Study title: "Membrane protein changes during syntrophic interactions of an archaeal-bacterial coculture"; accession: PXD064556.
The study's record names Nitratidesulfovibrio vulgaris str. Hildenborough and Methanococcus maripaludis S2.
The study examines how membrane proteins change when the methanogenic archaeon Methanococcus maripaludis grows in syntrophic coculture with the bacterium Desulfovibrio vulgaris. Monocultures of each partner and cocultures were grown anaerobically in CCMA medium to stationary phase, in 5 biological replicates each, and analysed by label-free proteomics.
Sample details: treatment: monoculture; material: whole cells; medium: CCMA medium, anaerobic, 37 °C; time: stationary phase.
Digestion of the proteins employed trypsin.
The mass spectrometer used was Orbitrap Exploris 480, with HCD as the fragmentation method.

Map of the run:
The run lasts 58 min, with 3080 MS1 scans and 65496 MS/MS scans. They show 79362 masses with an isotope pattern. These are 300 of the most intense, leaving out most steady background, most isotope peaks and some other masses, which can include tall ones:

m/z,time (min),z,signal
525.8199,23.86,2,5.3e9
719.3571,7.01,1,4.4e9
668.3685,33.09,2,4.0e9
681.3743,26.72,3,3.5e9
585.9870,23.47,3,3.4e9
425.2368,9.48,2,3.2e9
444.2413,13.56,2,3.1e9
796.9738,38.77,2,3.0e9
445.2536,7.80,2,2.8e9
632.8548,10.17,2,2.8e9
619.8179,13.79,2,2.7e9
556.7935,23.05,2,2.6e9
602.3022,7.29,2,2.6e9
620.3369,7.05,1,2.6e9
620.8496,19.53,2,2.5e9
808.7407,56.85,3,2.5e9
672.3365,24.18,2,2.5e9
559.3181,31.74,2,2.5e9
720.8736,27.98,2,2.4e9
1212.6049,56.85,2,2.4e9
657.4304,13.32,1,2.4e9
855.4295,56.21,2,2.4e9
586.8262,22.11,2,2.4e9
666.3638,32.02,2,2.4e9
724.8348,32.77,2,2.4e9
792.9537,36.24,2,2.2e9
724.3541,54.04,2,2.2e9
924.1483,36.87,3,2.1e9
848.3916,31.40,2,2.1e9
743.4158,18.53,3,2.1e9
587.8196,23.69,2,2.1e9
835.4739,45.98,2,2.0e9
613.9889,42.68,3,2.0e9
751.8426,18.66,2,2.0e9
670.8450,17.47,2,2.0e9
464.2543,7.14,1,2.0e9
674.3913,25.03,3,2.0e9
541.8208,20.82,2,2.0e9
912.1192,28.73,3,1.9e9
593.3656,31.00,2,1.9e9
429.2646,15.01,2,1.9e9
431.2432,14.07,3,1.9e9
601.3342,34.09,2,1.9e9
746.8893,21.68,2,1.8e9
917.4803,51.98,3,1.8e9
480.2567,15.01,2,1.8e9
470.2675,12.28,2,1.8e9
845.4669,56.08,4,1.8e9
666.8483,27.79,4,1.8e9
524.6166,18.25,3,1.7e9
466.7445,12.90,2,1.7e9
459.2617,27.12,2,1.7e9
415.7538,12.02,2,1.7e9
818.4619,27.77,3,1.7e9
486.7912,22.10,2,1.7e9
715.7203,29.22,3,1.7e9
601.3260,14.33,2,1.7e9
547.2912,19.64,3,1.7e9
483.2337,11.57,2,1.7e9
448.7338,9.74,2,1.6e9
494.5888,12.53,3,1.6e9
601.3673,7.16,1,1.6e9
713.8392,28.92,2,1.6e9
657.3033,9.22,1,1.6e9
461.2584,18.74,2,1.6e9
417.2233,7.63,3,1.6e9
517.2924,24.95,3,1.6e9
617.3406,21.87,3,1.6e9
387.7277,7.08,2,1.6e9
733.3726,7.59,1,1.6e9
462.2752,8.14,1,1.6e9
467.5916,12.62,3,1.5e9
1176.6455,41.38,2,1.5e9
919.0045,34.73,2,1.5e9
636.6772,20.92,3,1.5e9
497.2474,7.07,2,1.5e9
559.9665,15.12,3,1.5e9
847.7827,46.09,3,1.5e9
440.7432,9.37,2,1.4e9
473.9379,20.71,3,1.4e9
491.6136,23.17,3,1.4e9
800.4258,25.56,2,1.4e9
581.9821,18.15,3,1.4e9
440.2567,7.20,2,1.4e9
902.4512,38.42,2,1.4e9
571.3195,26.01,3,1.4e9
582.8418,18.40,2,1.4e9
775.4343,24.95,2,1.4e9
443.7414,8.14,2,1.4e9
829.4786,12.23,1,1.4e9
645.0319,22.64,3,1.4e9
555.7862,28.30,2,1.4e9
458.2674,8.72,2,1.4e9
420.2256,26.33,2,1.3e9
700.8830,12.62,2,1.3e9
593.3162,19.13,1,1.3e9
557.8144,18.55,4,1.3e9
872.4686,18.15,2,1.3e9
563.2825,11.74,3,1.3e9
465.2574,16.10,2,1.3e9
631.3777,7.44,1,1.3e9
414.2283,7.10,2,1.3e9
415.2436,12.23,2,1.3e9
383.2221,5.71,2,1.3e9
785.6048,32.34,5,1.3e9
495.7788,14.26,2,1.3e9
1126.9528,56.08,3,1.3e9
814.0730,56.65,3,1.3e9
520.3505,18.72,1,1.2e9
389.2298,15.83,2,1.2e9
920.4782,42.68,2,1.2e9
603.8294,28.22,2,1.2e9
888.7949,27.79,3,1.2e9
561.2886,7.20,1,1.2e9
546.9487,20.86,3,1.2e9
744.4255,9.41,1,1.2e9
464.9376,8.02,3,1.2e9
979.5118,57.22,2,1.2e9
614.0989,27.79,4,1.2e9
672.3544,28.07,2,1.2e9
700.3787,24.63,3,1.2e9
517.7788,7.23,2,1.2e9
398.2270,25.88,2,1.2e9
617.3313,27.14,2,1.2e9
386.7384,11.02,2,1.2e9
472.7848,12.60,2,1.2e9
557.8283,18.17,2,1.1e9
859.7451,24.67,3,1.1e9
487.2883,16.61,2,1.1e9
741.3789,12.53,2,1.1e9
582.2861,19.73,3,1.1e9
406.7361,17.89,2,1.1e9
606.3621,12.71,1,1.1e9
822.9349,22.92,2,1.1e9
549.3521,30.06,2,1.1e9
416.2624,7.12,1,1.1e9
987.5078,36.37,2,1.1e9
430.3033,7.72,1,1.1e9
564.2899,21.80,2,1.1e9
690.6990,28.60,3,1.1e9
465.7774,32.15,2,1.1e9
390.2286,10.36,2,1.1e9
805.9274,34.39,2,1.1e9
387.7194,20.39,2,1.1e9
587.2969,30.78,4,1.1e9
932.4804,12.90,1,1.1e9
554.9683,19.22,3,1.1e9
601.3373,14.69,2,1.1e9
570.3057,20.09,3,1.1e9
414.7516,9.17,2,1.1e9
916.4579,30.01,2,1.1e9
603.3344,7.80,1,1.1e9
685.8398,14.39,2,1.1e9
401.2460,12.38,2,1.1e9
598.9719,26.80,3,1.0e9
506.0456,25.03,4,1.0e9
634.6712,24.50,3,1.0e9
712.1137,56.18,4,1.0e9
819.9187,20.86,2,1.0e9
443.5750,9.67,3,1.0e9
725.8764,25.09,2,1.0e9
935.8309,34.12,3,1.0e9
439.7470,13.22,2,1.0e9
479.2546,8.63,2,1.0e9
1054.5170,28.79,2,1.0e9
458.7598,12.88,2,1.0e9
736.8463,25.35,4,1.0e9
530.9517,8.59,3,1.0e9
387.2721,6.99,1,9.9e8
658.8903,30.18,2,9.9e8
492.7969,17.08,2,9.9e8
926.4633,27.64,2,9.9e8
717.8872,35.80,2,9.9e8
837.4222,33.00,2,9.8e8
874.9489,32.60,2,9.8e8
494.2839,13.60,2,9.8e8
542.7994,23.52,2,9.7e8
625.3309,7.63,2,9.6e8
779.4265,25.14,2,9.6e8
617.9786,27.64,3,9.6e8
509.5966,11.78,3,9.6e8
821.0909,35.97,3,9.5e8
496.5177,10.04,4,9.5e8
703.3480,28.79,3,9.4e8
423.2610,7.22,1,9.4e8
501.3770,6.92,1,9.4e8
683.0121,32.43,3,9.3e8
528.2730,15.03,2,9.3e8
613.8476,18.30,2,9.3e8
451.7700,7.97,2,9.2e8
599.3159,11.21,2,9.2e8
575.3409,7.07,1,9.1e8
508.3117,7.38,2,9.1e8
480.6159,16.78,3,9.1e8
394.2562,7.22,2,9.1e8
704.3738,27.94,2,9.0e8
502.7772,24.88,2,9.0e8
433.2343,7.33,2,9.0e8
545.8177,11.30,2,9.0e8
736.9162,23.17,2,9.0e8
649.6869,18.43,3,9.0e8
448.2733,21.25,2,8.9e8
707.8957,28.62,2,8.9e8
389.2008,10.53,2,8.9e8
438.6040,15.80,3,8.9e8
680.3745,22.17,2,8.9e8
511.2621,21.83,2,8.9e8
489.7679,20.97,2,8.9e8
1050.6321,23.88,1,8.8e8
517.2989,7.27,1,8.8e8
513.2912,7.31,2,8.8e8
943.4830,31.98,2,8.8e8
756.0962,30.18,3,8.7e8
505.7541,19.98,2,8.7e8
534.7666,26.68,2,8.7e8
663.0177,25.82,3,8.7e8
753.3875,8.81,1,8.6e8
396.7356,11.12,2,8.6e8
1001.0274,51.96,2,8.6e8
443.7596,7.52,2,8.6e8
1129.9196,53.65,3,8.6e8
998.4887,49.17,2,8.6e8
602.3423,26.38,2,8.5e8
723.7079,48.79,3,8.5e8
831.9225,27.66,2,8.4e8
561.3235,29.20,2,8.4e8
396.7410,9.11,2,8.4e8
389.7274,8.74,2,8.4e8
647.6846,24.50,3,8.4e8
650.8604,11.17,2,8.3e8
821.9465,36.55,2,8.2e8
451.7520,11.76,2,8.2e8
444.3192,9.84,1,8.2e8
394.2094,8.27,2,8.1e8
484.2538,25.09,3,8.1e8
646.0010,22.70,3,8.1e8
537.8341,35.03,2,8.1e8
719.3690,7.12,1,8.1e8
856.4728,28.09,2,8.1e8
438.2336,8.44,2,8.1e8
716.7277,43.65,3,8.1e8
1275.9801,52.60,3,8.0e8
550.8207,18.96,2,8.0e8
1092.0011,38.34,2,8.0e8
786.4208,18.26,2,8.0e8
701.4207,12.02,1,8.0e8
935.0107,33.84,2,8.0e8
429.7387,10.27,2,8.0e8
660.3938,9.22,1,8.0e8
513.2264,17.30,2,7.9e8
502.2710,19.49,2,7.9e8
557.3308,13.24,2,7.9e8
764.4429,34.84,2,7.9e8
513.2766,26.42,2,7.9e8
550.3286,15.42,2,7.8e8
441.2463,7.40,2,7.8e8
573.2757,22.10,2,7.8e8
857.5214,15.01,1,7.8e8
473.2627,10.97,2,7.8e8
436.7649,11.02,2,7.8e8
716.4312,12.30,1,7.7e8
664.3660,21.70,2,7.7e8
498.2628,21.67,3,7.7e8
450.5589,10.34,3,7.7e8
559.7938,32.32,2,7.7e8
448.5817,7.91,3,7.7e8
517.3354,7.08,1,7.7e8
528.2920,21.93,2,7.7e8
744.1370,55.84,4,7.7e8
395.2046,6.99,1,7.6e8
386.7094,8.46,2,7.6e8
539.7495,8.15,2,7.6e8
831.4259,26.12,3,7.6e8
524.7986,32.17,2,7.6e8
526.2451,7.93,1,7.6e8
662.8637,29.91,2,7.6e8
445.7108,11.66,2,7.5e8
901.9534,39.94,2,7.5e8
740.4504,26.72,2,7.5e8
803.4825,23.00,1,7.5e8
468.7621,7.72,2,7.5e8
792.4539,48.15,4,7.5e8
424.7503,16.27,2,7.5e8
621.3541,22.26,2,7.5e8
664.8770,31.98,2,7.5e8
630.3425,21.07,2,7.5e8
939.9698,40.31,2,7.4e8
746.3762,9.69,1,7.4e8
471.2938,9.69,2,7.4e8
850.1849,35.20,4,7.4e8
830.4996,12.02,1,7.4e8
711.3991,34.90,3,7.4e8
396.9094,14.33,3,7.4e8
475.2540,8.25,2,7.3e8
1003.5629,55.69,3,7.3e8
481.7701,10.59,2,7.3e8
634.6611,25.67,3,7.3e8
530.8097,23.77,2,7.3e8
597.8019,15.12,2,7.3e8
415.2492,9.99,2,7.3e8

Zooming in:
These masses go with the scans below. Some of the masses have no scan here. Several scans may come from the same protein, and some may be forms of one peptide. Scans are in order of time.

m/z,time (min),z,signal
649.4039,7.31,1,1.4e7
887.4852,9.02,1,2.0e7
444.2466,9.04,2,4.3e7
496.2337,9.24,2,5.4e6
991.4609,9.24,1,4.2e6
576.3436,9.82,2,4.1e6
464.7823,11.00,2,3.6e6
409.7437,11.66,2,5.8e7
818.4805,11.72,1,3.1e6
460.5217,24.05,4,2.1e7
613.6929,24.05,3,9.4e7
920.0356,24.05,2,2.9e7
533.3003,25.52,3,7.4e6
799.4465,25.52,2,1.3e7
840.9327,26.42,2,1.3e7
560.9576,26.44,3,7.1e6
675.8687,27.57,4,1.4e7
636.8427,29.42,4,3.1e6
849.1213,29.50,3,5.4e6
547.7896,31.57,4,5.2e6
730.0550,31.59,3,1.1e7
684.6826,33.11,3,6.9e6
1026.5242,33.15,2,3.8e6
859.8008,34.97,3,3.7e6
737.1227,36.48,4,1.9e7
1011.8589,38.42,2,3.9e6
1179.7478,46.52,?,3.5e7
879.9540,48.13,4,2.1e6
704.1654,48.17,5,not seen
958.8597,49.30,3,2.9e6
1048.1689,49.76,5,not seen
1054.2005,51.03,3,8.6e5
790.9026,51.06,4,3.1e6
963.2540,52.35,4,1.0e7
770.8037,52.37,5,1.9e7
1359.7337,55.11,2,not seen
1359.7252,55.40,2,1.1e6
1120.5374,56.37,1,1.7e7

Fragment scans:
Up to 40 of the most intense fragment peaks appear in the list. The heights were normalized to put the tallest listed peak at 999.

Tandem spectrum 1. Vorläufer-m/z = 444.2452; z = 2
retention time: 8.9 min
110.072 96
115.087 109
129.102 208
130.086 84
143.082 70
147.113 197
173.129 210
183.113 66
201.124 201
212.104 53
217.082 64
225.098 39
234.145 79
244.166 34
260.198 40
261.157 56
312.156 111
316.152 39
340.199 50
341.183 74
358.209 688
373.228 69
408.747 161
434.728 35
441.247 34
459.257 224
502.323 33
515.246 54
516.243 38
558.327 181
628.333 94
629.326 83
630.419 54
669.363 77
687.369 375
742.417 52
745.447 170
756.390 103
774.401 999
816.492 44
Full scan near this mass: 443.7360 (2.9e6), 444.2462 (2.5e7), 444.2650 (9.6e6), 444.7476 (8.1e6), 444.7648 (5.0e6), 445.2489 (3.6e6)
Candidates, best first:
#1 ISEVTPNK (99%)
From: Valine--tRNA ligase (valS, Q6LZP0)
Assigned peaks:
147.113  y1
261.157  y2
358.209  y3
459.257  y4
558.327  y5
687.369  y6
774.401  y7
201.124  b2
129.102  y1-18
130.086  y1-17
340.199  y3-18
341.183  y3-17
441.247  y4-18
669.363  y6-18
756.390  y7-18
183.113  b2-18
312.156  b3-18
173.129  a2
212.104  PN internal
217.082  SE internal
316.152  SEV internal
Another precursor seems to contribute: AADKEILK, 2+, precursor 444.26. Ions: b2 143.082, y2 260.198, y4 502.323, b5 515.246, b6 628.333, y5 630.419, y6 745.447

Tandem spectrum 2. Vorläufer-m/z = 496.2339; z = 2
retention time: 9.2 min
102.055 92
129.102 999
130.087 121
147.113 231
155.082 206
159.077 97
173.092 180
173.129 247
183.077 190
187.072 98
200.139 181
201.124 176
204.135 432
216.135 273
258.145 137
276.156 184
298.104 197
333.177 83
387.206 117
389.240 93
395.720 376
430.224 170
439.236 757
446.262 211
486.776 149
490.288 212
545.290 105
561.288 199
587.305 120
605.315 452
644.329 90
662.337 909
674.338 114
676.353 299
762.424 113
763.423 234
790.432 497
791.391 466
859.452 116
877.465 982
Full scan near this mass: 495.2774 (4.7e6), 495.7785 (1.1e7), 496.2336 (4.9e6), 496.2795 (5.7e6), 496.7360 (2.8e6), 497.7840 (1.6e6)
Candidates, best first:
#1 EADADTIEK (99%)
From: Valine--tRNA ligase (valS, Q6LZP0)
Assigned peaks:
147.113  y1
276.156  y2
389.240  y3
490.288  y4
605.315  y5
676.353  y6
129.102  y1-18
130.087  y1-17
258.145  y2-18
587.305  y5-18
183.077  b2-18
298.104  b3-18
102.055  a1
173.092  a2
Another precursor seems to contribute: ISKTDLEGK, 2+, precursor 495.78. Ions: b2 201.124, y2 204.135, y3 333.177, y4 446.262, b5 545.290, y5 561.288, y6 662.337, y7 790.432, y8 877.465

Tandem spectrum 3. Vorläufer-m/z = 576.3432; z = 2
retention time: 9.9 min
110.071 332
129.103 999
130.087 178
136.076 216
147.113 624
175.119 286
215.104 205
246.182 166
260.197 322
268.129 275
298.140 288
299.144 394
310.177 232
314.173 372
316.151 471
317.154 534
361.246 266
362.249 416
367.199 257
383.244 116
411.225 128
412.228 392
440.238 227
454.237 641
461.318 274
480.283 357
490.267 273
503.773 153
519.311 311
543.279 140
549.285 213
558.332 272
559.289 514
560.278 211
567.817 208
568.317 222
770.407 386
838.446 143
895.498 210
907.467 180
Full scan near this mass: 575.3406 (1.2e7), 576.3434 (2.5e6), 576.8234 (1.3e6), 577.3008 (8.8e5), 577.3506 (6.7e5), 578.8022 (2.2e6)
Candidates, best first: none found

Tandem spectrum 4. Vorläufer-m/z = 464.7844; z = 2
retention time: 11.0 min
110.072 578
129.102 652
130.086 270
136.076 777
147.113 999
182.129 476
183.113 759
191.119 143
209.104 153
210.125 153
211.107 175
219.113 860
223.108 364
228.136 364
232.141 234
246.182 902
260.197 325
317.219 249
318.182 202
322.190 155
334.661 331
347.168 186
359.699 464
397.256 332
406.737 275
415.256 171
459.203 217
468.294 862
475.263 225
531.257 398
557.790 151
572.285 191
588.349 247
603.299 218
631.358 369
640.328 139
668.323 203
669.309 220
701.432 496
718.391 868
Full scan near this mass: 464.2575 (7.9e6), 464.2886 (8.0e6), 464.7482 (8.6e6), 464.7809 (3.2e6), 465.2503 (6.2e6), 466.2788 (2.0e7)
Candidates, best first: no peptide assigned

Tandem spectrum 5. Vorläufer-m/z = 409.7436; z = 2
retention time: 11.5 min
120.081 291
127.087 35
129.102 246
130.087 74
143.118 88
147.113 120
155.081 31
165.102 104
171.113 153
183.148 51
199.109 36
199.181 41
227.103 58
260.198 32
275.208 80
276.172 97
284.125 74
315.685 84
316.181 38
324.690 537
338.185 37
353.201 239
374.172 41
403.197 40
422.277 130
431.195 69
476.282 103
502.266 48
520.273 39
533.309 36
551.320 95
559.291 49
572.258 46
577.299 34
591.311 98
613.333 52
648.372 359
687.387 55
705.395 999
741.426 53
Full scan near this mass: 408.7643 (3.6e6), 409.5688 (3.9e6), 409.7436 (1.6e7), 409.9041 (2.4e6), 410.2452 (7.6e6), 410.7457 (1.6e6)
Candidates, best first:
#1 IGPEFKK (95%)
From: Valine--tRNA ligase (valS, Q6LZP0)
Assigned peaks:
147.113  y1
275.208  y2
422.277  y3
551.320  y4
648.372  y5
324.690  y5^2
705.395  y6
353.201  y6^2
171.113  b2
129.102  y1-18
130.087  y1-17
533.309  y4-18
315.685  y5-18^2
687.387  y6-18
143.118  a2
127.087  GP-28 internal
155.081  GP internal
199.109  PE-28 internal
227.103  PE internal
276.172  FK internal
284.125  GPE internal
374.172  PEF internal
431.195  GPEF internal
502.266  PEFK internal
120.081  imm. F

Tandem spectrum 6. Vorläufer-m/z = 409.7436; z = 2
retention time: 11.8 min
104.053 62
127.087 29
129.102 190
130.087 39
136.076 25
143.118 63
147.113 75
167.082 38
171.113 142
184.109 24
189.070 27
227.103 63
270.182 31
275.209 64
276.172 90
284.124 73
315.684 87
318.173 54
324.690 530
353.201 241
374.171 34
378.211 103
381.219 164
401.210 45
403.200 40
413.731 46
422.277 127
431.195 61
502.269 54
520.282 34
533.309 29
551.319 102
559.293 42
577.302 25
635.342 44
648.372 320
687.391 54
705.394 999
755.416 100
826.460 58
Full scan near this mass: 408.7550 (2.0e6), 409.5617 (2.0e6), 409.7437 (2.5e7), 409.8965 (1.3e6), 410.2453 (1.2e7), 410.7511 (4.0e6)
The same precursor as scan 5 and at about the same time. The peaks in common include scan 5's y1, y2, y3, y4, y5, y5^2, y6 and y6^2.
Candidates, best first:
#1 IGPEFKK (98%)
From: Valine--tRNA ligase (valS, Q6LZP0)
Assigned peaks:
147.113  y1
275.209  y2
422.277  y3
551.319  y4
648.372  y5
324.690  y5^2
705.394  y6
353.201  y6^2
171.113  b2
129.102  y1-18
130.087  y1-17
533.309  y4-18
315.684  y5-18^2
143.118  a2
227.103  PE internal
276.172  FK internal
284.124  GPE internal
374.171  PEF internal
431.195  GPEF internal
502.269  PEFK internal

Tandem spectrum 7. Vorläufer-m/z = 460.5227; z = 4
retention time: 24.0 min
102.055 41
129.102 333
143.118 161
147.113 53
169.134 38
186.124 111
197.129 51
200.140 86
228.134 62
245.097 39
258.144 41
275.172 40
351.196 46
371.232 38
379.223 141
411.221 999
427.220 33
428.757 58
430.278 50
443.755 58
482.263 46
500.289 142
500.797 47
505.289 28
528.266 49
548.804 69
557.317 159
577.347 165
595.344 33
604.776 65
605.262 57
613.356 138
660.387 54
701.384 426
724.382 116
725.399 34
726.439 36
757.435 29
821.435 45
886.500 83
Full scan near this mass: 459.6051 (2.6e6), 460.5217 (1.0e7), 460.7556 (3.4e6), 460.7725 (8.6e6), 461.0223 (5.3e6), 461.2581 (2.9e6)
Candidates, best first:
#1 IKELEINLGKPSLEQK (99%)
From: Valine--tRNA ligase (valS, Q6LZP0)
Assigned peaks:
147.113  y1
275.172  y2
701.384  y6
351.196  y6^2
886.500  y8
443.755  y8^2
557.317  y10^2
371.232  b3
613.356  b5
726.439  b6
129.102  y1-18
258.144  y2-17
548.804  y10-17^2
595.344  b5-18
427.220  PSLE internal
102.055  imm. E
Another precursor seems to contribute: VPM[+15.9949]FAIAR, 2+, precursor 460.76. Ions: b2 197.129, y4 430.278, y5 577.347, y6 724.382, y7 821.435

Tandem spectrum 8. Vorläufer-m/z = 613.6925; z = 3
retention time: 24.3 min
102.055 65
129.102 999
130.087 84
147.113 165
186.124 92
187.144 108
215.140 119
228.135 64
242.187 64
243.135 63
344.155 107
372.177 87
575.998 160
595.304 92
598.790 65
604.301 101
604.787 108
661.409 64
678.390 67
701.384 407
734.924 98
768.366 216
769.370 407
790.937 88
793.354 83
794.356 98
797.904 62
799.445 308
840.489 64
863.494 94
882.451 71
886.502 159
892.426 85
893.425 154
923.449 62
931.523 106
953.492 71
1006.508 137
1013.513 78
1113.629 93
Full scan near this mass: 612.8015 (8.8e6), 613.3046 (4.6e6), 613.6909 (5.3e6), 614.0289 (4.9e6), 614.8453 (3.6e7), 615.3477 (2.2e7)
The same neutral mass as scan 7, at another charge and at about the same time. The peaks in common include that scan's y1, y6 and y8.
Candidates, best first:
#1 IKELEINLGKPSLEQK (99%)
From: Valine--tRNA ligase (valS, Q6LZP0)
Assigned peaks:
147.113  y1
701.384  y6
886.502  y8
1113.629  y10
734.924  y13^2
799.445  y14^2
863.494  y15^2
575.998  y15^3
242.187  b2
840.489  b7
129.102  y1-18
130.087  y1-17
790.937  y14-17^2
372.177  ELE internal
102.055  imm. E

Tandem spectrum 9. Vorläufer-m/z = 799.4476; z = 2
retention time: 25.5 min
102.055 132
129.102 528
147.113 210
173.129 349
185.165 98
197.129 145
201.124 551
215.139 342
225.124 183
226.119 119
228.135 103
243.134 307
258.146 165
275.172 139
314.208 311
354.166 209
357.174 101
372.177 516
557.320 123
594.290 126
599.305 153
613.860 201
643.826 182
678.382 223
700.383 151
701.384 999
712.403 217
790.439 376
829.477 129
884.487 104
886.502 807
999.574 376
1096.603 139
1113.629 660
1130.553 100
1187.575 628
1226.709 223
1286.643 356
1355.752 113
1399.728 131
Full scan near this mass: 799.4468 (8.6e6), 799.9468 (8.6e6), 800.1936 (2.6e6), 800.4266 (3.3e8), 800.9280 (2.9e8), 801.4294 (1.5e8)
Relative to scan 8, this peptide measures about 241.18 Da lighter. The peaks in common include scan 8's y1, y6, y8 and y10. Shifted by that mass: that scan's b7 to 599.305 (b5 here).
Candidates, best first:
#1 ELEINLGKPSLEQK (99%)
From: Valine--tRNA ligase (valS, Q6LZP0)
Assigned peaks:
147.113  y1
275.172  y2
701.384  y6
829.477  y7
886.502  y8
1113.629  y10
557.320  y10^2
1226.709  y11
613.860  y11^2
1355.752  y12
678.382  y12^2
243.134  b2
372.177  b3
599.305  b5
129.102  y1-18
258.146  y2-17
1096.603  y10-17
225.124  b2-18
354.166  b3-18
102.055  a1
215.139  a2
790.439  p-18^2
228.135  IN internal
Another precursor seems to contribute: TVIVGMDTAHSVLEK, 2+, precursor 800.43. Ions: b2 201.124, b3 314.208, y6 712.403, y8 884.487, y10 1130.553, y11 1187.575, y12 1286.643, y13 1399.728

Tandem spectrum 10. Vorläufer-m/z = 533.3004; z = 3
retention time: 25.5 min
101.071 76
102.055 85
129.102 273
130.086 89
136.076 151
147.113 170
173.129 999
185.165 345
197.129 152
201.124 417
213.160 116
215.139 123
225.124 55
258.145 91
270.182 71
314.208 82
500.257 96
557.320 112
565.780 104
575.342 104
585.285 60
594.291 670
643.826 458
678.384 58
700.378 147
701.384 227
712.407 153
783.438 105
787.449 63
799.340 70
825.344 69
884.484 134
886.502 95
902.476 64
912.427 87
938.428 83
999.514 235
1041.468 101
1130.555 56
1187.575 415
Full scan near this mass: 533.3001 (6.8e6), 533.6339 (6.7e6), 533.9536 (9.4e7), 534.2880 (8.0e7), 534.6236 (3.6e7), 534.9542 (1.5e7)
The same neutral mass as scan 9, at another charge and at about the same time. Shared peaks include that scan's y1, y6, y8, y10^2 and y12^2.
Candidates, best first:
#1 ELEINLGKPSLEQK (90%)
From: Valine--tRNA ligase (valS, Q6LZP0)
Assigned peaks:
147.113  y1
701.384  y6
886.502  y8
557.320  y10^2
678.384  y12^2
129.102  y1-18
130.086  y1-17
258.145  y2-17
225.124  b2-18
102.055  a1
215.139  a2
101.071  imm. Q
Another precursor seems to contribute: TVIVGMDTAHSVLEK, 3+, precursor 533.95. Ions: b2 201.124, b3 314.208, y5 575.342, y7 783.438, y8 884.484, y9 999.514, y10 1130.555, y11 1187.575

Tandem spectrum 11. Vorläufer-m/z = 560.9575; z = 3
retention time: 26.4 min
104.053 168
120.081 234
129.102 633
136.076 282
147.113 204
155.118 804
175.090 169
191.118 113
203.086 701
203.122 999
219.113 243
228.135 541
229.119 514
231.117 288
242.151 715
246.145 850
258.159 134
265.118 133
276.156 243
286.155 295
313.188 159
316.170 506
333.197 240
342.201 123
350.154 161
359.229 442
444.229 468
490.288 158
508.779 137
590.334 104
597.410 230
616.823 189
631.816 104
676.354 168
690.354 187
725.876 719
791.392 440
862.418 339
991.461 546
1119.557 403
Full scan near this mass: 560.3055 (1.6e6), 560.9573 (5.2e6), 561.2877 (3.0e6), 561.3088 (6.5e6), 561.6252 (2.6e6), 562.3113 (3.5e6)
Compared with scan 2, the neutral mass is about 689.40 Da heavier. Recurring here: that scan's y1, y2, y4 and y6.
Candidates, best first:
#1 VMAFIKEADADTIEK (99%)
From: Valine--tRNA ligase (valS, Q6LZP0)
Assigned peaks:
147.113  y1
276.156  y2
490.288  y4
676.354  y6
862.418  y8
991.461  y9
1119.557  y10
616.823  y11^2
690.354  y12^2
725.876  y13^2
231.117  b2
129.102  y1-18
203.122  a2
350.154  MAF internal
104.053  imm. M
120.081  imm. F

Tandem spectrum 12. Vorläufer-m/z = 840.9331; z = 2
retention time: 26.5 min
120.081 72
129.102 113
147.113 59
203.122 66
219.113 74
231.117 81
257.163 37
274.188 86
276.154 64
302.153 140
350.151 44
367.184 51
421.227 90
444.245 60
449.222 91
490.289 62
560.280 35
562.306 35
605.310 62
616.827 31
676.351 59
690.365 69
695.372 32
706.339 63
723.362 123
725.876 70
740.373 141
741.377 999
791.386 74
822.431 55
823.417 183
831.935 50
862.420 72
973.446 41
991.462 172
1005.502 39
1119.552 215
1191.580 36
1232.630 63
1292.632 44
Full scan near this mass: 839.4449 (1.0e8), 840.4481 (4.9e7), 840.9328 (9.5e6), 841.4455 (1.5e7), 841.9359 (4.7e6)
The same neutral mass as scan 11, in a different charge state and at about the same time. Shared peaks include that scan's y4, y6, y8, y9, y10, y11^2, y12^2 and y13^2.
Candidates, best first:
#1 VMAFIKEADADTIEK (99%)
From: Valine--tRNA ligase (valS, Q6LZP0)
Assigned peaks:
147.113  y1
276.154  y2
490.289  y4
605.310  y5
676.351  y6
791.386  y7
862.420  y8
991.462  y9
1119.552  y10
560.280  y10^2
1232.630  y11
616.827  y11^2
690.365  y12^2
725.876  y13^2
231.117  b2
302.153  b3
449.222  b4
562.306  b5
1005.502  b9
1191.580  b11
1292.632  b12
129.102  y1-18
973.446  y9-18
203.122  a2
421.227  a4
831.935  p-18^2
219.113  AF internal
350.151  MAF internal
120.081  imm. F

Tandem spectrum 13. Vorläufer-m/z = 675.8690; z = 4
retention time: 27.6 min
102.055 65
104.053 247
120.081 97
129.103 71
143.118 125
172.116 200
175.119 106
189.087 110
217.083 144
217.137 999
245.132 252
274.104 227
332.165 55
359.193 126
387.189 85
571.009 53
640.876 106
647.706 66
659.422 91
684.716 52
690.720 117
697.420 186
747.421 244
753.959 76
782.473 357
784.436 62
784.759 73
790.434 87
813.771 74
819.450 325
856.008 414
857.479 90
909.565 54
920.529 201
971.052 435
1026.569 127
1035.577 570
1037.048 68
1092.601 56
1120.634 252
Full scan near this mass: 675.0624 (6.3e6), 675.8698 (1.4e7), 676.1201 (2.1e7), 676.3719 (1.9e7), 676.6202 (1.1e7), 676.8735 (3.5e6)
Candidates, best first:
#1 MLSEGIETEFGILNKEHIKEVKR (99%)
From: Valine--tRNA ligase (valS, Q6LZP0)
Assigned peaks:
175.119  y1
659.422  y5
909.565  y7
640.876  y10^2
697.420  y11^2
753.959  y12^2
782.473  y13^2
856.008  y14^2
571.009  y14^3
920.529  y15^2
971.052  y16^2
647.706  y16^3
1035.577  y17^2
690.720  y17^3
1120.634  y19^2
747.421  y19^3
790.434  y20^3
819.450  y21^3
245.132  b2
332.165  b3
1026.569  y17-18^2
217.137  a2
189.087  SE-28 internal
217.083  SE internal
274.104  SEG internal
387.189  LSEG internal
102.055  imm. E
104.053  imm. M
120.081  imm. F

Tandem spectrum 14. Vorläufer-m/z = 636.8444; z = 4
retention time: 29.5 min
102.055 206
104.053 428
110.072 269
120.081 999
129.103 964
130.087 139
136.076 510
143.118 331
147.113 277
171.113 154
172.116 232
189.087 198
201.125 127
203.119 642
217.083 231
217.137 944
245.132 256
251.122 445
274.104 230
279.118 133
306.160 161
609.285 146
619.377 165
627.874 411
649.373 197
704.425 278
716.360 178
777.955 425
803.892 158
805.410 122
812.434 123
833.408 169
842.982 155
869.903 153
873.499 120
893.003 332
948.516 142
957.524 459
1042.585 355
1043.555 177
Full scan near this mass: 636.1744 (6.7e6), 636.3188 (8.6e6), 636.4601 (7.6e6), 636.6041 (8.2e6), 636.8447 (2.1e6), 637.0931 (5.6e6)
Against scan 13, the neutral mass is about 156.10 Da lighter. Shared peaks include scan 13's b2. Shifted by that mass, divided by the ion's charge: scan 13's y11^2 to 619.377 (y10^2 here), y13^2 to 704.425 (y12^2 here), y14^2 to 777.955 (y13^2 here), y16^2 to 893.003 (y15^2 here), y17^2 to 957.524 (y16^2 here).
Candidates, best first:
#1 MLSEGIETEFGILNKEHIKEVK (90%)
From: Valine--tRNA ligase (valS, Q6LZP0)
Assigned peaks:
147.113  y1
619.377  y10^2
704.425  y12^2
777.955  y13^2
893.003  y15^2
957.524  y16^2
1042.585  y18^2
245.132  b2
129.103  y1-18
130.087  y1-17
948.516  y16-18^2
217.137  a2
143.118  GI-28 internal
171.113  GI internal
189.087  SE-28 internal
201.125  LS internal
217.083  SE internal
274.104  SEG internal
102.055  imm. E
104.053  imm. M
110.072  imm. H
120.081  imm. F

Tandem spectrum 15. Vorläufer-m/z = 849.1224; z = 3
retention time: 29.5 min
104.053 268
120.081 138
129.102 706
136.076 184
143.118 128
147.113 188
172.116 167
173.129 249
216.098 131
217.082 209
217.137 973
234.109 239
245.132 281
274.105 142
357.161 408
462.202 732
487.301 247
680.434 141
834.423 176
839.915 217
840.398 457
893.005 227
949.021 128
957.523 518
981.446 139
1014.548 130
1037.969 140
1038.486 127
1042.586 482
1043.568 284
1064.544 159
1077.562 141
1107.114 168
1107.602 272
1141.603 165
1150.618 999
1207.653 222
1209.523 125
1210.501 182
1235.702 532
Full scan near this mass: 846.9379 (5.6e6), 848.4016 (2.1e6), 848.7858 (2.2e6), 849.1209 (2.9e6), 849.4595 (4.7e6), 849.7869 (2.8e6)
Candidates, best first:
#1 MLSEGIETEFGILNKEHIKEVK via the M+1 peak (90%)
From: Valine--tRNA ligase (valS, Q6LZP0)
Assigned peaks:
147.113  y1
893.005  y15^2
957.523  y16^2
1042.586  y18^2
1107.114  y19^2
1150.618  y20^2
245.132  b2
129.102  y1-18
1107.602  y9-17
949.021  y16-17^2
1141.603  y20-18^2
217.137  a2
217.082  SE internal
274.105  SEG internal
104.053  imm. M
120.081  imm. F

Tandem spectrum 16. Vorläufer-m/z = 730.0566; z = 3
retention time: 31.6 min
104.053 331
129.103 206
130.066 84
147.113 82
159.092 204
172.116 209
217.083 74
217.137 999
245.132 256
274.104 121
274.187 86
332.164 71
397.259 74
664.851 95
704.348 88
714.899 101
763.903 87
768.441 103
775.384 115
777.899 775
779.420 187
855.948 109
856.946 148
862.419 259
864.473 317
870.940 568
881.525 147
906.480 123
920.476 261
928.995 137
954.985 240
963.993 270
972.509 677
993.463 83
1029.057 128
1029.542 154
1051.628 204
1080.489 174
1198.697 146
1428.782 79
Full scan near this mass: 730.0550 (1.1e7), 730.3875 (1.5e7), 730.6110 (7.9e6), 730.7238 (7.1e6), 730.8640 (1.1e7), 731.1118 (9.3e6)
Against scan 14, this peptide measures about 356.20 Da lighter. Shared peaks include that scan's b2 and y1. Shifted by that mass, divided by the ion's charge: that scan's y15^2 to 714.899 (y12^2 here), y16^2 to 779.420 (y13^2 here), y18^2 to 864.473 (y15^2 here).
Candidates, best first:
#1 MLSEGIETEFGILNKEHIK (90%)
From: Valine--tRNA ligase (valS, Q6LZP0)
Assigned peaks:
147.113  y1
397.259  y3
768.441  y6
881.525  y7
1051.628  y9
1198.697  y10
1428.782  y12
714.899  y12^2
779.420  y13^2
864.473  y15^2
928.995  y16^2
972.509  y17^2
1029.057  y18^2
245.132  b2
332.164  b3
129.103  y1-18
920.476  y16-17^2
963.993  y17-17^2
217.137  a2
217.083  SE internal
274.104  SEG internal
104.053  imm. M
Another precursor seems to contribute: GSSGSTRPLRTEVPEWVSMSAEDIEAK, 4+, precursor 730.61. Ions: y6 704.348, y7 775.384, y8 862.419, y9 993.463, y10 1080.489

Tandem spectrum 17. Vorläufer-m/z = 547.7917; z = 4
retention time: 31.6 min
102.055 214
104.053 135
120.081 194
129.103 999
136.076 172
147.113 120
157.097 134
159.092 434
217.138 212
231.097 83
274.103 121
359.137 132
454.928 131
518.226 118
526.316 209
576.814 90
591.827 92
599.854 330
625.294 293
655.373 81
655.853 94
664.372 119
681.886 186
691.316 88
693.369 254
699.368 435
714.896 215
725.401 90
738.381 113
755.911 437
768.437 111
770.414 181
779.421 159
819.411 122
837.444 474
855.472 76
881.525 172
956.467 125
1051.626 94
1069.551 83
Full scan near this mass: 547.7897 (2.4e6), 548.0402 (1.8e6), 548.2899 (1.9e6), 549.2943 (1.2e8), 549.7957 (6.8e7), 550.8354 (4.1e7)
Same neutral mass as scan 16, at another charge and at about the same time. The peaks in common include scan 16's y1, y6, y7, y9, y12^2 and y13^2.
Candidates, best first:
#1 MLSEGIETEFGILNKEHIK (99%)
From: Valine--tRNA ligase (valS, Q6LZP0)
Assigned peaks:
147.113  y1
768.437  y6
881.525  y7
1051.626  y9
526.316  y9^2
599.854  y10^2
664.372  y11^2
714.896  y12^2
779.421  y13^2
518.226  b5
129.103  y1-18
655.373  y11-18^2
655.853  y11-17^2
770.414  y13-18^2
855.472  y15-18^2
956.467  b17-17^2
217.138  a2
274.103  SEG internal
102.055  imm. E
104.053  imm. M
120.081  imm. F

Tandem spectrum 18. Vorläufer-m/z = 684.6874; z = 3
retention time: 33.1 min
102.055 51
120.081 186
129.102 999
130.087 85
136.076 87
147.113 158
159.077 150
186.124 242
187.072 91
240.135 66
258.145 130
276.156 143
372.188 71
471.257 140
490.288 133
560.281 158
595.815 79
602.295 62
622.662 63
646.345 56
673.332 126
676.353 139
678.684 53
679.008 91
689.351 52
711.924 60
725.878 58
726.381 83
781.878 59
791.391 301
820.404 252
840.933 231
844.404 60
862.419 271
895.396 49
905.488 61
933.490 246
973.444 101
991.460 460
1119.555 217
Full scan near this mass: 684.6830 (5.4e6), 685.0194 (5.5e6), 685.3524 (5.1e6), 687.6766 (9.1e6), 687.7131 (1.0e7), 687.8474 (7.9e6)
Against scan 12, the neutral mass is about 371.19 Da heavier. The peaks in common include that scan's y2, y4, y6, y8, y9, y10, y10^2 and y13^2. Shifted by that mass: that scan's b2 to 602.295 (b6 here), b3 to 673.332 (b7 here), b4 to 820.404 (b8 here), b5 to 933.490 (b9 here).
Candidates, best first:
#1 DAGKVMAFIKEADADTIEK (99%)
From: Valine--tRNA ligase (valS, Q6LZP0)
Assigned peaks:
147.113  y1
276.156  y2
490.288  y4
676.353  y6
862.419  y8
991.460  y9
1119.555  y10
560.281  y10^2
725.878  y13^2
840.933  y15^2
622.662  y17^3
646.345  y18^3
187.072  b2
372.188  b4
471.257  b5
602.295  b6
673.332  b7
820.404  b8
933.490  b9
595.815  b11^2
781.878  b15^2
129.102  y1-18
130.087  y1-17
258.145  y2-18
844.404  y8-18
973.444  y9-18
159.077  a2
905.488  a9
678.684  p-18^3
679.008  p-17^3
186.124  GK internal
102.055  imm. E
120.081  imm. F
726.381  y13^2 isotope

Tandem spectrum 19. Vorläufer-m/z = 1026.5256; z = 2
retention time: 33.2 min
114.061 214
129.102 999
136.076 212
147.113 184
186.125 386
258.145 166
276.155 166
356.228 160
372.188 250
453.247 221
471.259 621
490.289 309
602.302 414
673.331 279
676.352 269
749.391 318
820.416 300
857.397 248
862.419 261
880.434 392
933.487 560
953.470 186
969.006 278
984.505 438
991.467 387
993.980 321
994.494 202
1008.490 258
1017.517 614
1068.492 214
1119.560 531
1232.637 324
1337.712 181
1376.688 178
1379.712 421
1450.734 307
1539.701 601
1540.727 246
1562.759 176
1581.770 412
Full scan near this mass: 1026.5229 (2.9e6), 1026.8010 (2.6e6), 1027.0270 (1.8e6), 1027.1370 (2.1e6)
Same neutral mass as scan 18, in a different charge state and at about the same time. The peaks in common include that scan's b9, y1, y2, y4, y6, y8, y9 and y10.
Candidates, best first:
#1 DAGKVMAFIKEADADTIEK (99%)
From: Valine--tRNA ligase (valS, Q6LZP0)
Assigned peaks:
147.113  y1
276.155  y2
490.289  y4
676.352  y6
862.419  y8
991.467  y9
1119.560  y10
1232.637  y11
1379.712  y12
1450.734  y13
1581.770  y14
969.006  y18^2
372.188  b4
471.259  b5
602.302  b6
673.331  b7
820.416  b8
933.487  b9
1376.688  b13
1562.759  b15
953.470  b18^2
129.102  y1-18
258.145  y2-18
453.247  b5-18
880.434  b17-17^2
1017.517  p-18^2
186.125  GK internal
356.228  AGKV internal

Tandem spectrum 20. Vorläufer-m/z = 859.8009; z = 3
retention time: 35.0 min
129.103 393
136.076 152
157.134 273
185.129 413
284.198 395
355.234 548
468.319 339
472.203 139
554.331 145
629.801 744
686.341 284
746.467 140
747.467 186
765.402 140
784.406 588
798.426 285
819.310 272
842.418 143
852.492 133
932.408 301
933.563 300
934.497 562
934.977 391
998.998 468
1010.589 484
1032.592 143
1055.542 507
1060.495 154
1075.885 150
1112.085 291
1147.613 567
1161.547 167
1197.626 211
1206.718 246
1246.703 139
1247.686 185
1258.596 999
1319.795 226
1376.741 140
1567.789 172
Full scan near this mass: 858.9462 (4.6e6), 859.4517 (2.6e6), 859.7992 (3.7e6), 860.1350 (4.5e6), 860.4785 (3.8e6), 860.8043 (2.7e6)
Candidates, best first: not identified

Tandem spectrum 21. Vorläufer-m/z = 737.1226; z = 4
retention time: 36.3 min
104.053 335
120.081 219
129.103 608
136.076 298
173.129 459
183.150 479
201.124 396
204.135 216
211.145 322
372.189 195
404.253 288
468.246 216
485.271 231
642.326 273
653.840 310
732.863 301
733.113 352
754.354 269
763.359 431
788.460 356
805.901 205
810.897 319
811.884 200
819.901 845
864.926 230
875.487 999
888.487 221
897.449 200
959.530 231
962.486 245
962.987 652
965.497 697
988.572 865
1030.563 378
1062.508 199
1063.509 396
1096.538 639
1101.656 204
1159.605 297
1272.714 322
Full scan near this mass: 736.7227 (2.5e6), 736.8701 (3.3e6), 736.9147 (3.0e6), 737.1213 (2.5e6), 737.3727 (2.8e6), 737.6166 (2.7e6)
Candidates, best first: no peptide assigned

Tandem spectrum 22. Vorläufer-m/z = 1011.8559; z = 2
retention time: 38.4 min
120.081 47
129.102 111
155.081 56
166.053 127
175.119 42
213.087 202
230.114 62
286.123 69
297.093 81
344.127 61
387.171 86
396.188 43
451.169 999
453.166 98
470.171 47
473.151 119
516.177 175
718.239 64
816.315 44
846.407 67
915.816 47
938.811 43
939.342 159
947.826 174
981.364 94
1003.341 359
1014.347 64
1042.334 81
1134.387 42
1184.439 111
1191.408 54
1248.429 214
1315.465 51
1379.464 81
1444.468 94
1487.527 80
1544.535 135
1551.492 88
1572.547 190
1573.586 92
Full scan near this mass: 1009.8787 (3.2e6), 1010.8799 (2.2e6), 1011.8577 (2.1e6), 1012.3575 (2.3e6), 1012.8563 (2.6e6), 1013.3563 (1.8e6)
Candidates, best first: no confident match

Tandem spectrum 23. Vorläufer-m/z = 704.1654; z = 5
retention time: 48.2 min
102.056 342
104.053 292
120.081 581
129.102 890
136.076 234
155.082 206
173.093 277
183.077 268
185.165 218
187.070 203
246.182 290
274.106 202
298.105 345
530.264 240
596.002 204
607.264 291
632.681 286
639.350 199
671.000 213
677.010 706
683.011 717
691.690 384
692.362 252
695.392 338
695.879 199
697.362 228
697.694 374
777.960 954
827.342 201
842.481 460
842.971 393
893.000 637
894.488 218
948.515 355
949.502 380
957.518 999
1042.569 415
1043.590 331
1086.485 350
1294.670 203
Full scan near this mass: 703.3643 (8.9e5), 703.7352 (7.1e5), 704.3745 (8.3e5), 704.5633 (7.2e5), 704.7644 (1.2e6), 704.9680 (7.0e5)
Against scan 14, this peptide measures about 972.44 Da heavier. Shared peaks include scan 14's y13^2, y15^2, y16^2 and y18^2.
Candidates, best first:
#1 EADADTIEKMLSEGIETEFGILNKEHIKEVK (60%)
#2 something else (40%)
From: Valine--tRNA ligase (valS, Q6LZP0), if the peptide is right
Assigned peaks:
246.182  y2
777.960  y13^2
842.481  y14^2
893.000  y15^2
957.518  y16^2
1042.569  y18^2
695.392  y18^3
129.102  y1-18
948.515  y16-18^2
183.077  b2-18
298.105  b3-18
827.342  b8-18
1086.485  b10-18
102.056  a1
173.093  a2
187.070  AD internal
274.106  SEG internal
104.053  imm. M
120.081  imm. F

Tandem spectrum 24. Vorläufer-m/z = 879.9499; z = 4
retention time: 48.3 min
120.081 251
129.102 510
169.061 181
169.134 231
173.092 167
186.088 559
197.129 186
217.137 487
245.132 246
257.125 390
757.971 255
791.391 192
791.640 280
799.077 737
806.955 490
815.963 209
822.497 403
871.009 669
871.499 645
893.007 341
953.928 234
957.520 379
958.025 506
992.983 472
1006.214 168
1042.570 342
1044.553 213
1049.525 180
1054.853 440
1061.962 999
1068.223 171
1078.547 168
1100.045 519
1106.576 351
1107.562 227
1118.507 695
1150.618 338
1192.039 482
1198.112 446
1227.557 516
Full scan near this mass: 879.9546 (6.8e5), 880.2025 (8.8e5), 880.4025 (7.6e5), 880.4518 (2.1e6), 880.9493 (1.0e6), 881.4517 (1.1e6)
Relative to scan 14, the neutral mass is about 972.42 Da heavier. Shared peaks include that scan's y15^2, y16^2 and y18^2.
Candidates, best first:
#1 EADADTIEKMLSEGIETEFGILNKEHIKEVK (60%)
#2 something else (40%)
From: Valine--tRNA ligase (valS, Q6LZP0), if the peptide is right
Assigned peaks:
893.007  y15^2
957.520  y16^2
1042.570  y18^2
1150.618  y20^2
129.102  y1-18
173.092  a2
120.081  imm. F
958.025  y16^2 isotope

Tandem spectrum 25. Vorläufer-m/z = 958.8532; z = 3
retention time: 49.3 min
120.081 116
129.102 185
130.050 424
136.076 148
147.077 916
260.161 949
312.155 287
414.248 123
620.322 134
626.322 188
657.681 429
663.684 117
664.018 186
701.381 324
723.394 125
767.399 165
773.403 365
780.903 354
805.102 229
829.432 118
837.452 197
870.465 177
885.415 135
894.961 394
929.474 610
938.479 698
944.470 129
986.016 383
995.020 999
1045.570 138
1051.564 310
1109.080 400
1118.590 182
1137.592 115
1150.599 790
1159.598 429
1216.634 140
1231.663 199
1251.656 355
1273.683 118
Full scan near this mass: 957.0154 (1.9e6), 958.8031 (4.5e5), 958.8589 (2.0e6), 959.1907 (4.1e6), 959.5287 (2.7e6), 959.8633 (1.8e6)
Candidates, best first:
#1 RAIYNKGEIVETADIDSLIDTIAIIQ (99%)
From: Valine--tRNA ligase (valS, Q6LZP0)
Assigned peaks:
147.077  y1
260.161  y2
1045.570  b9
1273.683  b11
723.394  b13^2
780.903  b14^2
837.452  b15^2
894.961  b16^2
938.479  b17^2
995.020  b18^2
1051.564  b19^2
1109.080  b20^2
1159.598  b21^2
1251.656  b23^2
130.050  y1-17
929.474  b17-18^2
986.016  b18-18^2
1150.599  b21-18^2
136.076  imm. Y

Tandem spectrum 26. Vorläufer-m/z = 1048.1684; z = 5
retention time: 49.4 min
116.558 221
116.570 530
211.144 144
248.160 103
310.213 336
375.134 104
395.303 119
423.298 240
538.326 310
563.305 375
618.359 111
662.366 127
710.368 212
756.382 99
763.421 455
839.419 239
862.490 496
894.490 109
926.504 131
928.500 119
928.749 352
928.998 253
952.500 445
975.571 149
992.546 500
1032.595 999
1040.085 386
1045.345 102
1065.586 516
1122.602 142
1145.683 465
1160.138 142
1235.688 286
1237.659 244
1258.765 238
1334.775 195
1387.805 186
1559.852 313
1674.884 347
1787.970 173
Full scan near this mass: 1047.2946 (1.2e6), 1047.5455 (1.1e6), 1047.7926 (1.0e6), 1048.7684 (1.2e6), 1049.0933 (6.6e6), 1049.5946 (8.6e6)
Candidates, best first: no peptide assigned

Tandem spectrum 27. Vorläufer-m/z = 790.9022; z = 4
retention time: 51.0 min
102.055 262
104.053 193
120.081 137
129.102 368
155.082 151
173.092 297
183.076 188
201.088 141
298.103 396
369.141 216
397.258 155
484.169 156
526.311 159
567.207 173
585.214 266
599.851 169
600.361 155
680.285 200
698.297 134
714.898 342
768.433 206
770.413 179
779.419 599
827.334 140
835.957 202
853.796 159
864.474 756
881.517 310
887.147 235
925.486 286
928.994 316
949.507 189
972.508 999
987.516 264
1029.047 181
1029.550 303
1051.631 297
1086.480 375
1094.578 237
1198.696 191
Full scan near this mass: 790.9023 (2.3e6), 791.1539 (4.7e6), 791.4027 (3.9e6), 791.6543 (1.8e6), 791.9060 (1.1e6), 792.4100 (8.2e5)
Relative to scan 16, this peptide measures about 972.43 Da heavier. Shared peaks include scan 16's y9, y10, y12^2, y13^2, y15^2, y16^2, y17^2 and y18^2.
Candidates, best first:
#1 EADADTIEKMLSEGIETEFGILNKEHIK (99%)
From: Valine--tRNA ligase (valS, Q6LZP0)
Assigned peaks:
397.258  y3
768.433  y6
881.517  y7
1051.631  y9
526.311  y9^2
1198.696  y10
599.851  y10^2
714.898  y12^2
779.419  y13^2
835.957  y14^2
864.474  y15^2
928.994  y16^2
972.508  y17^2
1029.047  y18^2
1094.578  y19^2
887.147  y23^3
925.486  y24^3
987.516  y26^3
201.088  b2
129.102  y1-18
770.413  y13-18^2
183.076  b2-18
298.103  b3-18
369.141  b4-18
484.169  b5-18
585.214  b6-18
698.297  b7-18
827.334  b8-18
1086.480  b10-18
102.055  a1
173.092  a2
104.053  imm. M
120.081  imm. F
1029.550  y18^2 isotope

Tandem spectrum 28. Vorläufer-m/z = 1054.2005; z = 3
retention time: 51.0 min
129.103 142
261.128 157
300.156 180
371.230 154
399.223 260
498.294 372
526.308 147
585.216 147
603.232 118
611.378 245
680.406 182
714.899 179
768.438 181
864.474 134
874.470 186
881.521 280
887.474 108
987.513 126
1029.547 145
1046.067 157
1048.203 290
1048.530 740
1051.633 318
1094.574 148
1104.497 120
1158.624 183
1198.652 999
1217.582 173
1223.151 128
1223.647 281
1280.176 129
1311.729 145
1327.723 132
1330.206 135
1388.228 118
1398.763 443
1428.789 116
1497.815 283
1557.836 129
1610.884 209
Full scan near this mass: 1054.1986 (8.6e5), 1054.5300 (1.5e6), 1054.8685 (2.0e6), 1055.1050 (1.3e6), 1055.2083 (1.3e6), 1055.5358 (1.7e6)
The same neutral mass as scan 27, at another charge and at about the same time. Shared peaks include that scan's y6, y7, y9, y12^2, y15^2, y19^2 and y26^3.
Candidates, best first:
#1 EADADTIEKMLSEGIETEFGILNKEHIK (99%)
From: Valine--tRNA ligase (valS, Q6LZP0)
Assigned peaks:
526.308  y4
768.438  y6
881.521  y7
1051.633  y9
1327.723  y11
1428.789  y12
714.899  y12^2
1557.836  y13
864.474  y15^2
1094.574  y19^2
1158.624  y20^2
1223.151  y21^2
1330.206  y23^2
987.513  y26^3
603.232  b6
1104.497  b10
1217.582  b11
129.103  y1-18
585.216  b6-18
1048.203  p-18^3
1048.530  p-17^3
300.156  EGI internal
371.230  IEK internal
1223.647  y21^2 isotope

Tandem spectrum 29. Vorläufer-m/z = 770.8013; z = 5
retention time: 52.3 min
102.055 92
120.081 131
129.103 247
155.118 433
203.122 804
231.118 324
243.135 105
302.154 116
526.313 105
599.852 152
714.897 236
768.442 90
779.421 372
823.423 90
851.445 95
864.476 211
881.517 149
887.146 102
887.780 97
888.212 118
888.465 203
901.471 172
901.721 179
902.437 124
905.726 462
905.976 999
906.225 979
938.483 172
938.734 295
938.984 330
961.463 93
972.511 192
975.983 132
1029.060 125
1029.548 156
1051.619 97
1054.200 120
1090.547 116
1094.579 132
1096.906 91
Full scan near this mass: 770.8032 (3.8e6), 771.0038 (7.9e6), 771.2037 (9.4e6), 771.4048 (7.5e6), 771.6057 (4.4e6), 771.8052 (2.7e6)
Relative to scan 27, this peptide measures about 689.39 Da heavier. Recurring here: that scan's y10^2, y12^2, y13^2, y15^2, y17^2, y18^2, y19^2 and y23^3.
Candidates, best first:
#1 VMAFIKEADADTIEKMLSEGIETEFGILNKEHIK (90%)
From: Valine--tRNA ligase (valS, Q6LZP0)
Assigned peaks:
768.442  y6
881.517  y7
1051.619  y9
526.313  y9^2
599.852  y10^2
714.897  y12^2
779.421  y13^2
864.476  y15^2
972.511  y17^2
1029.060  y18^2
1094.579  y19^2
887.146  y23^3
1054.200  y28^3
1096.906  y29^3
231.118  b2
302.154  b3
1090.547  b20^2
129.103  y1-18
823.423  b15-17^2
203.122  a2
243.135  IE internal
102.055  imm. E
120.081  imm. F

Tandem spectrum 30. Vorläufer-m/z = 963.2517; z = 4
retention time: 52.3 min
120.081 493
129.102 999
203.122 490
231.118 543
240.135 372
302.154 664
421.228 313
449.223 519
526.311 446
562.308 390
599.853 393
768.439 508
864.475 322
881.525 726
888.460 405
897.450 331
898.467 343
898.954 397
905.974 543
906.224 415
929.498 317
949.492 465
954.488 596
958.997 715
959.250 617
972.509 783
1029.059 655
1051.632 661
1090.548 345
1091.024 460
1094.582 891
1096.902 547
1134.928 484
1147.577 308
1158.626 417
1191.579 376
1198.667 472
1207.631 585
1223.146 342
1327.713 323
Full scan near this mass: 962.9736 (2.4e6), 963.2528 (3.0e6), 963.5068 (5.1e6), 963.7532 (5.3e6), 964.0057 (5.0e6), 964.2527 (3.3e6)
Same neutral mass as scan 29, at another charge and at about the same time. Recurring here: that scan's y7, y9, y10^2, y15^2, y17^2, y18^2, y19^2 and y29^3.
Candidates, best first:
#1 VMAFIKEADADTIEKMLSEGIETEFGILNKEHIK (99%)
From: Valine--tRNA ligase (valS, Q6LZP0)
Assigned peaks:
768.439  y6
881.525  y7
1051.632  y9
599.853  y10^2
864.475  y15^2
972.509  y17^2
1029.059  y18^2
1094.582  y19^2
1158.626  y20^2
1223.146  y21^2
1096.902  y29^3
231.118  b2
302.154  b3
449.223  b4
562.308  b5
1191.579  b11
897.450  b16^2
1090.548  b20^2
129.102  y1-18
203.122  a2
421.228  a4
958.997  p-17^4
120.081  imm. F
959.250  p-17^4 isotope

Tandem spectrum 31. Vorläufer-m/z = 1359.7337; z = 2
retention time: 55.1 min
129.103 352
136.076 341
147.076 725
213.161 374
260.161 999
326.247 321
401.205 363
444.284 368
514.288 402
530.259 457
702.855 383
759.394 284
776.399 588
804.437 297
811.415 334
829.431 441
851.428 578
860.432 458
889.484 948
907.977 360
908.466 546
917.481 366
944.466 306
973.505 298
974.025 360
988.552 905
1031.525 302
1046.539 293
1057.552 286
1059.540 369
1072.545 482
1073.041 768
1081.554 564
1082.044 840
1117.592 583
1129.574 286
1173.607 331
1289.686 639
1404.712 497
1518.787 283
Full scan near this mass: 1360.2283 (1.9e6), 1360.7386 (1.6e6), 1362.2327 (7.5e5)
Relative to scan 25, the neutral mass is about 156.08 Da lighter. Recurring here: that scan's y1 and y2. Shifted by that mass, divided by the ion's charge: that scan's b9 to 889.484 (b8 here), b11 to 1117.592 (b10 here), b14^2 to 702.855 (b13^2 here), b15^2 to 759.394 (b14^2 here), b17^2 to 860.432 (b16^2 here).
Candidates, best first:
#1 AIYNKGEIVETADIDSLIDTIAIIQ (99%)
From: Valine--tRNA ligase (valS, Q6LZP0)
Assigned peaks:
147.076  y1
260.161  y2
444.284  y4
776.399  b7
889.484  b8
988.552  b9
1117.592  b10
1289.686  b12
1404.712  b13
702.855  b13^2
759.394  b14^2
860.432  b16^2
973.505  b18^2
1081.554  b20^2
1173.607  b22^2
851.428  b16-18^2
907.977  b17-18^2
908.466  b17-17^2
1072.545  b20-18^2
1073.041  b20-17^2
1129.574  b21-17^2
213.161  IV internal
401.205  VETA internal
136.076  imm. Y

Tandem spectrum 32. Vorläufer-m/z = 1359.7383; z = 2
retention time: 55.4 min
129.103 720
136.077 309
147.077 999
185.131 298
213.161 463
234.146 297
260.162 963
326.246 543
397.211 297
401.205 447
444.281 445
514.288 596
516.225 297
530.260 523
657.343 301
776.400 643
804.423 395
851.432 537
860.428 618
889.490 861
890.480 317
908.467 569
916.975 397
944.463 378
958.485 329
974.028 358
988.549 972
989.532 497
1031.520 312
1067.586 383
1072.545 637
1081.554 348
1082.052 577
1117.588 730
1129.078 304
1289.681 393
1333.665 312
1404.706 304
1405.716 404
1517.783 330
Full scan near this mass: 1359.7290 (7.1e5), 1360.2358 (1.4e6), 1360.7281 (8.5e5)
Same precursor as scan 31 and at about the same time. Shared peaks include that scan's b10, b12, b13, b16^2, b20^2, y1, y2 and y4.
Candidates, best first:
#1 AIYNKGEIVETADIDSLIDTIAIIQ (99%)
From: Valine--tRNA ligase (valS, Q6LZP0)
Assigned peaks:
147.077  y1
260.162  y2
444.281  y4
185.131  b2
776.400  b7
889.490  b8
988.549  b9
1117.588  b10
1289.681  b12
1404.706  b13
1517.783  b14
860.428  b16^2
916.975  b17^2
1081.554  b20^2
851.432  b16-18^2
908.467  b17-17^2
1072.545  b20-18^2
1129.078  b21-18^2
213.161  IV internal
401.205  VETA internal
136.077  imm. Y
1082.052  b20^2 isotope
1405.716  b13 isotope

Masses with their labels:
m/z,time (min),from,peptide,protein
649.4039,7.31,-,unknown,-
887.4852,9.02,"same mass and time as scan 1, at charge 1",ISEVTPNK,valS
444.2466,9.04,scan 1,ISEVTPNK,valS
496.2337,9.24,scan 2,EADADTIEK,valS
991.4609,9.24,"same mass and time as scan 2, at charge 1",EADADTIEK,valS
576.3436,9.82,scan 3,unknown,-
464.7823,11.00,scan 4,unknown,-
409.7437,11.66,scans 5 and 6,IGPEFKK,valS
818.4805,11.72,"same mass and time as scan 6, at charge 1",IGPEFKK,valS
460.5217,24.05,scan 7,IKELEINLGKPSLEQK,valS
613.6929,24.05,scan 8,IKELEINLGKPSLEQK,valS
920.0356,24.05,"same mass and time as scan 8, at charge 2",IKELEINLGKPSLEQK,valS
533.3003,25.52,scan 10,ELEINLGKPSLEQK,valS
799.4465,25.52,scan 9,ELEINLGKPSLEQK,valS
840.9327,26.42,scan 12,VMAFIKEADADTIEK,valS
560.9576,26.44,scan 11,VMAFIKEADADTIEK,valS
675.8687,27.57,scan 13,MLSEGIETEFGILNKEHIKEVKR,valS
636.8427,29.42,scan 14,MLSEGIETEFGILNKEHIKEVK,valS
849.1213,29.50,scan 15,MLSEGIETEFGILNKEHIKEVK via the M+1 peak,valS
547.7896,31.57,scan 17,MLSEGIETEFGILNKEHIK,valS
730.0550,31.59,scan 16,MLSEGIETEFGILNKEHIK,valS
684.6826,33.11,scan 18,DAGKVMAFIKEADADTIEK,valS
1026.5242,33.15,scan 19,DAGKVMAFIKEADADTIEK,valS
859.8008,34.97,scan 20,unknown,-
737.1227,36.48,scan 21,unknown,-
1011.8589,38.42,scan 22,unknown,-
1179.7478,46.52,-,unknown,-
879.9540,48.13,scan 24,EADADTIEKMLSEGIETEFGILNKEHIKEVK (uncertain),"valS, if the peptide is right"
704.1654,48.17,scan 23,EADADTIEKMLSEGIETEFGILNKEHIKEVK (uncertain),"valS, if the peptide is right"
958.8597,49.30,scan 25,RAIYNKGEIVETADIDSLIDTIAIIQ,valS
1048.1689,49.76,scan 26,unknown,-
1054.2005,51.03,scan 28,EADADTIEKMLSEGIETEFGILNKEHIK,valS
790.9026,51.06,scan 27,EADADTIEKMLSEGIETEFGILNKEHIK,valS
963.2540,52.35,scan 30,VMAFIKEADADTIEKMLSEGIETEFGILNKEHIK,valS
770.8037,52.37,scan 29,VMAFIKEADADTIEKMLSEGIETEFGILNKEHIK,valS
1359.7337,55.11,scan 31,AIYNKGEIVETADIDSLIDTIAIIQ,valS
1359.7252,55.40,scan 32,AIYNKGEIVETADIDSLIDTIAIIQ,valS
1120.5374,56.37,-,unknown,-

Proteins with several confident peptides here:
- Scans 1, 2, 5, 6, 7, 8, 9, 10, 11, 12, 13, 14, 15, 16, 17, 18, 19, 25, 27, 28, 29, 30, 31 and 32: 14 peptides of Valine--tRNA ligase (valS, Q6LZP0). These scans cover residues 787-810 and 813-886 of its 886 residues. Scans 23 and 24 may belong here too.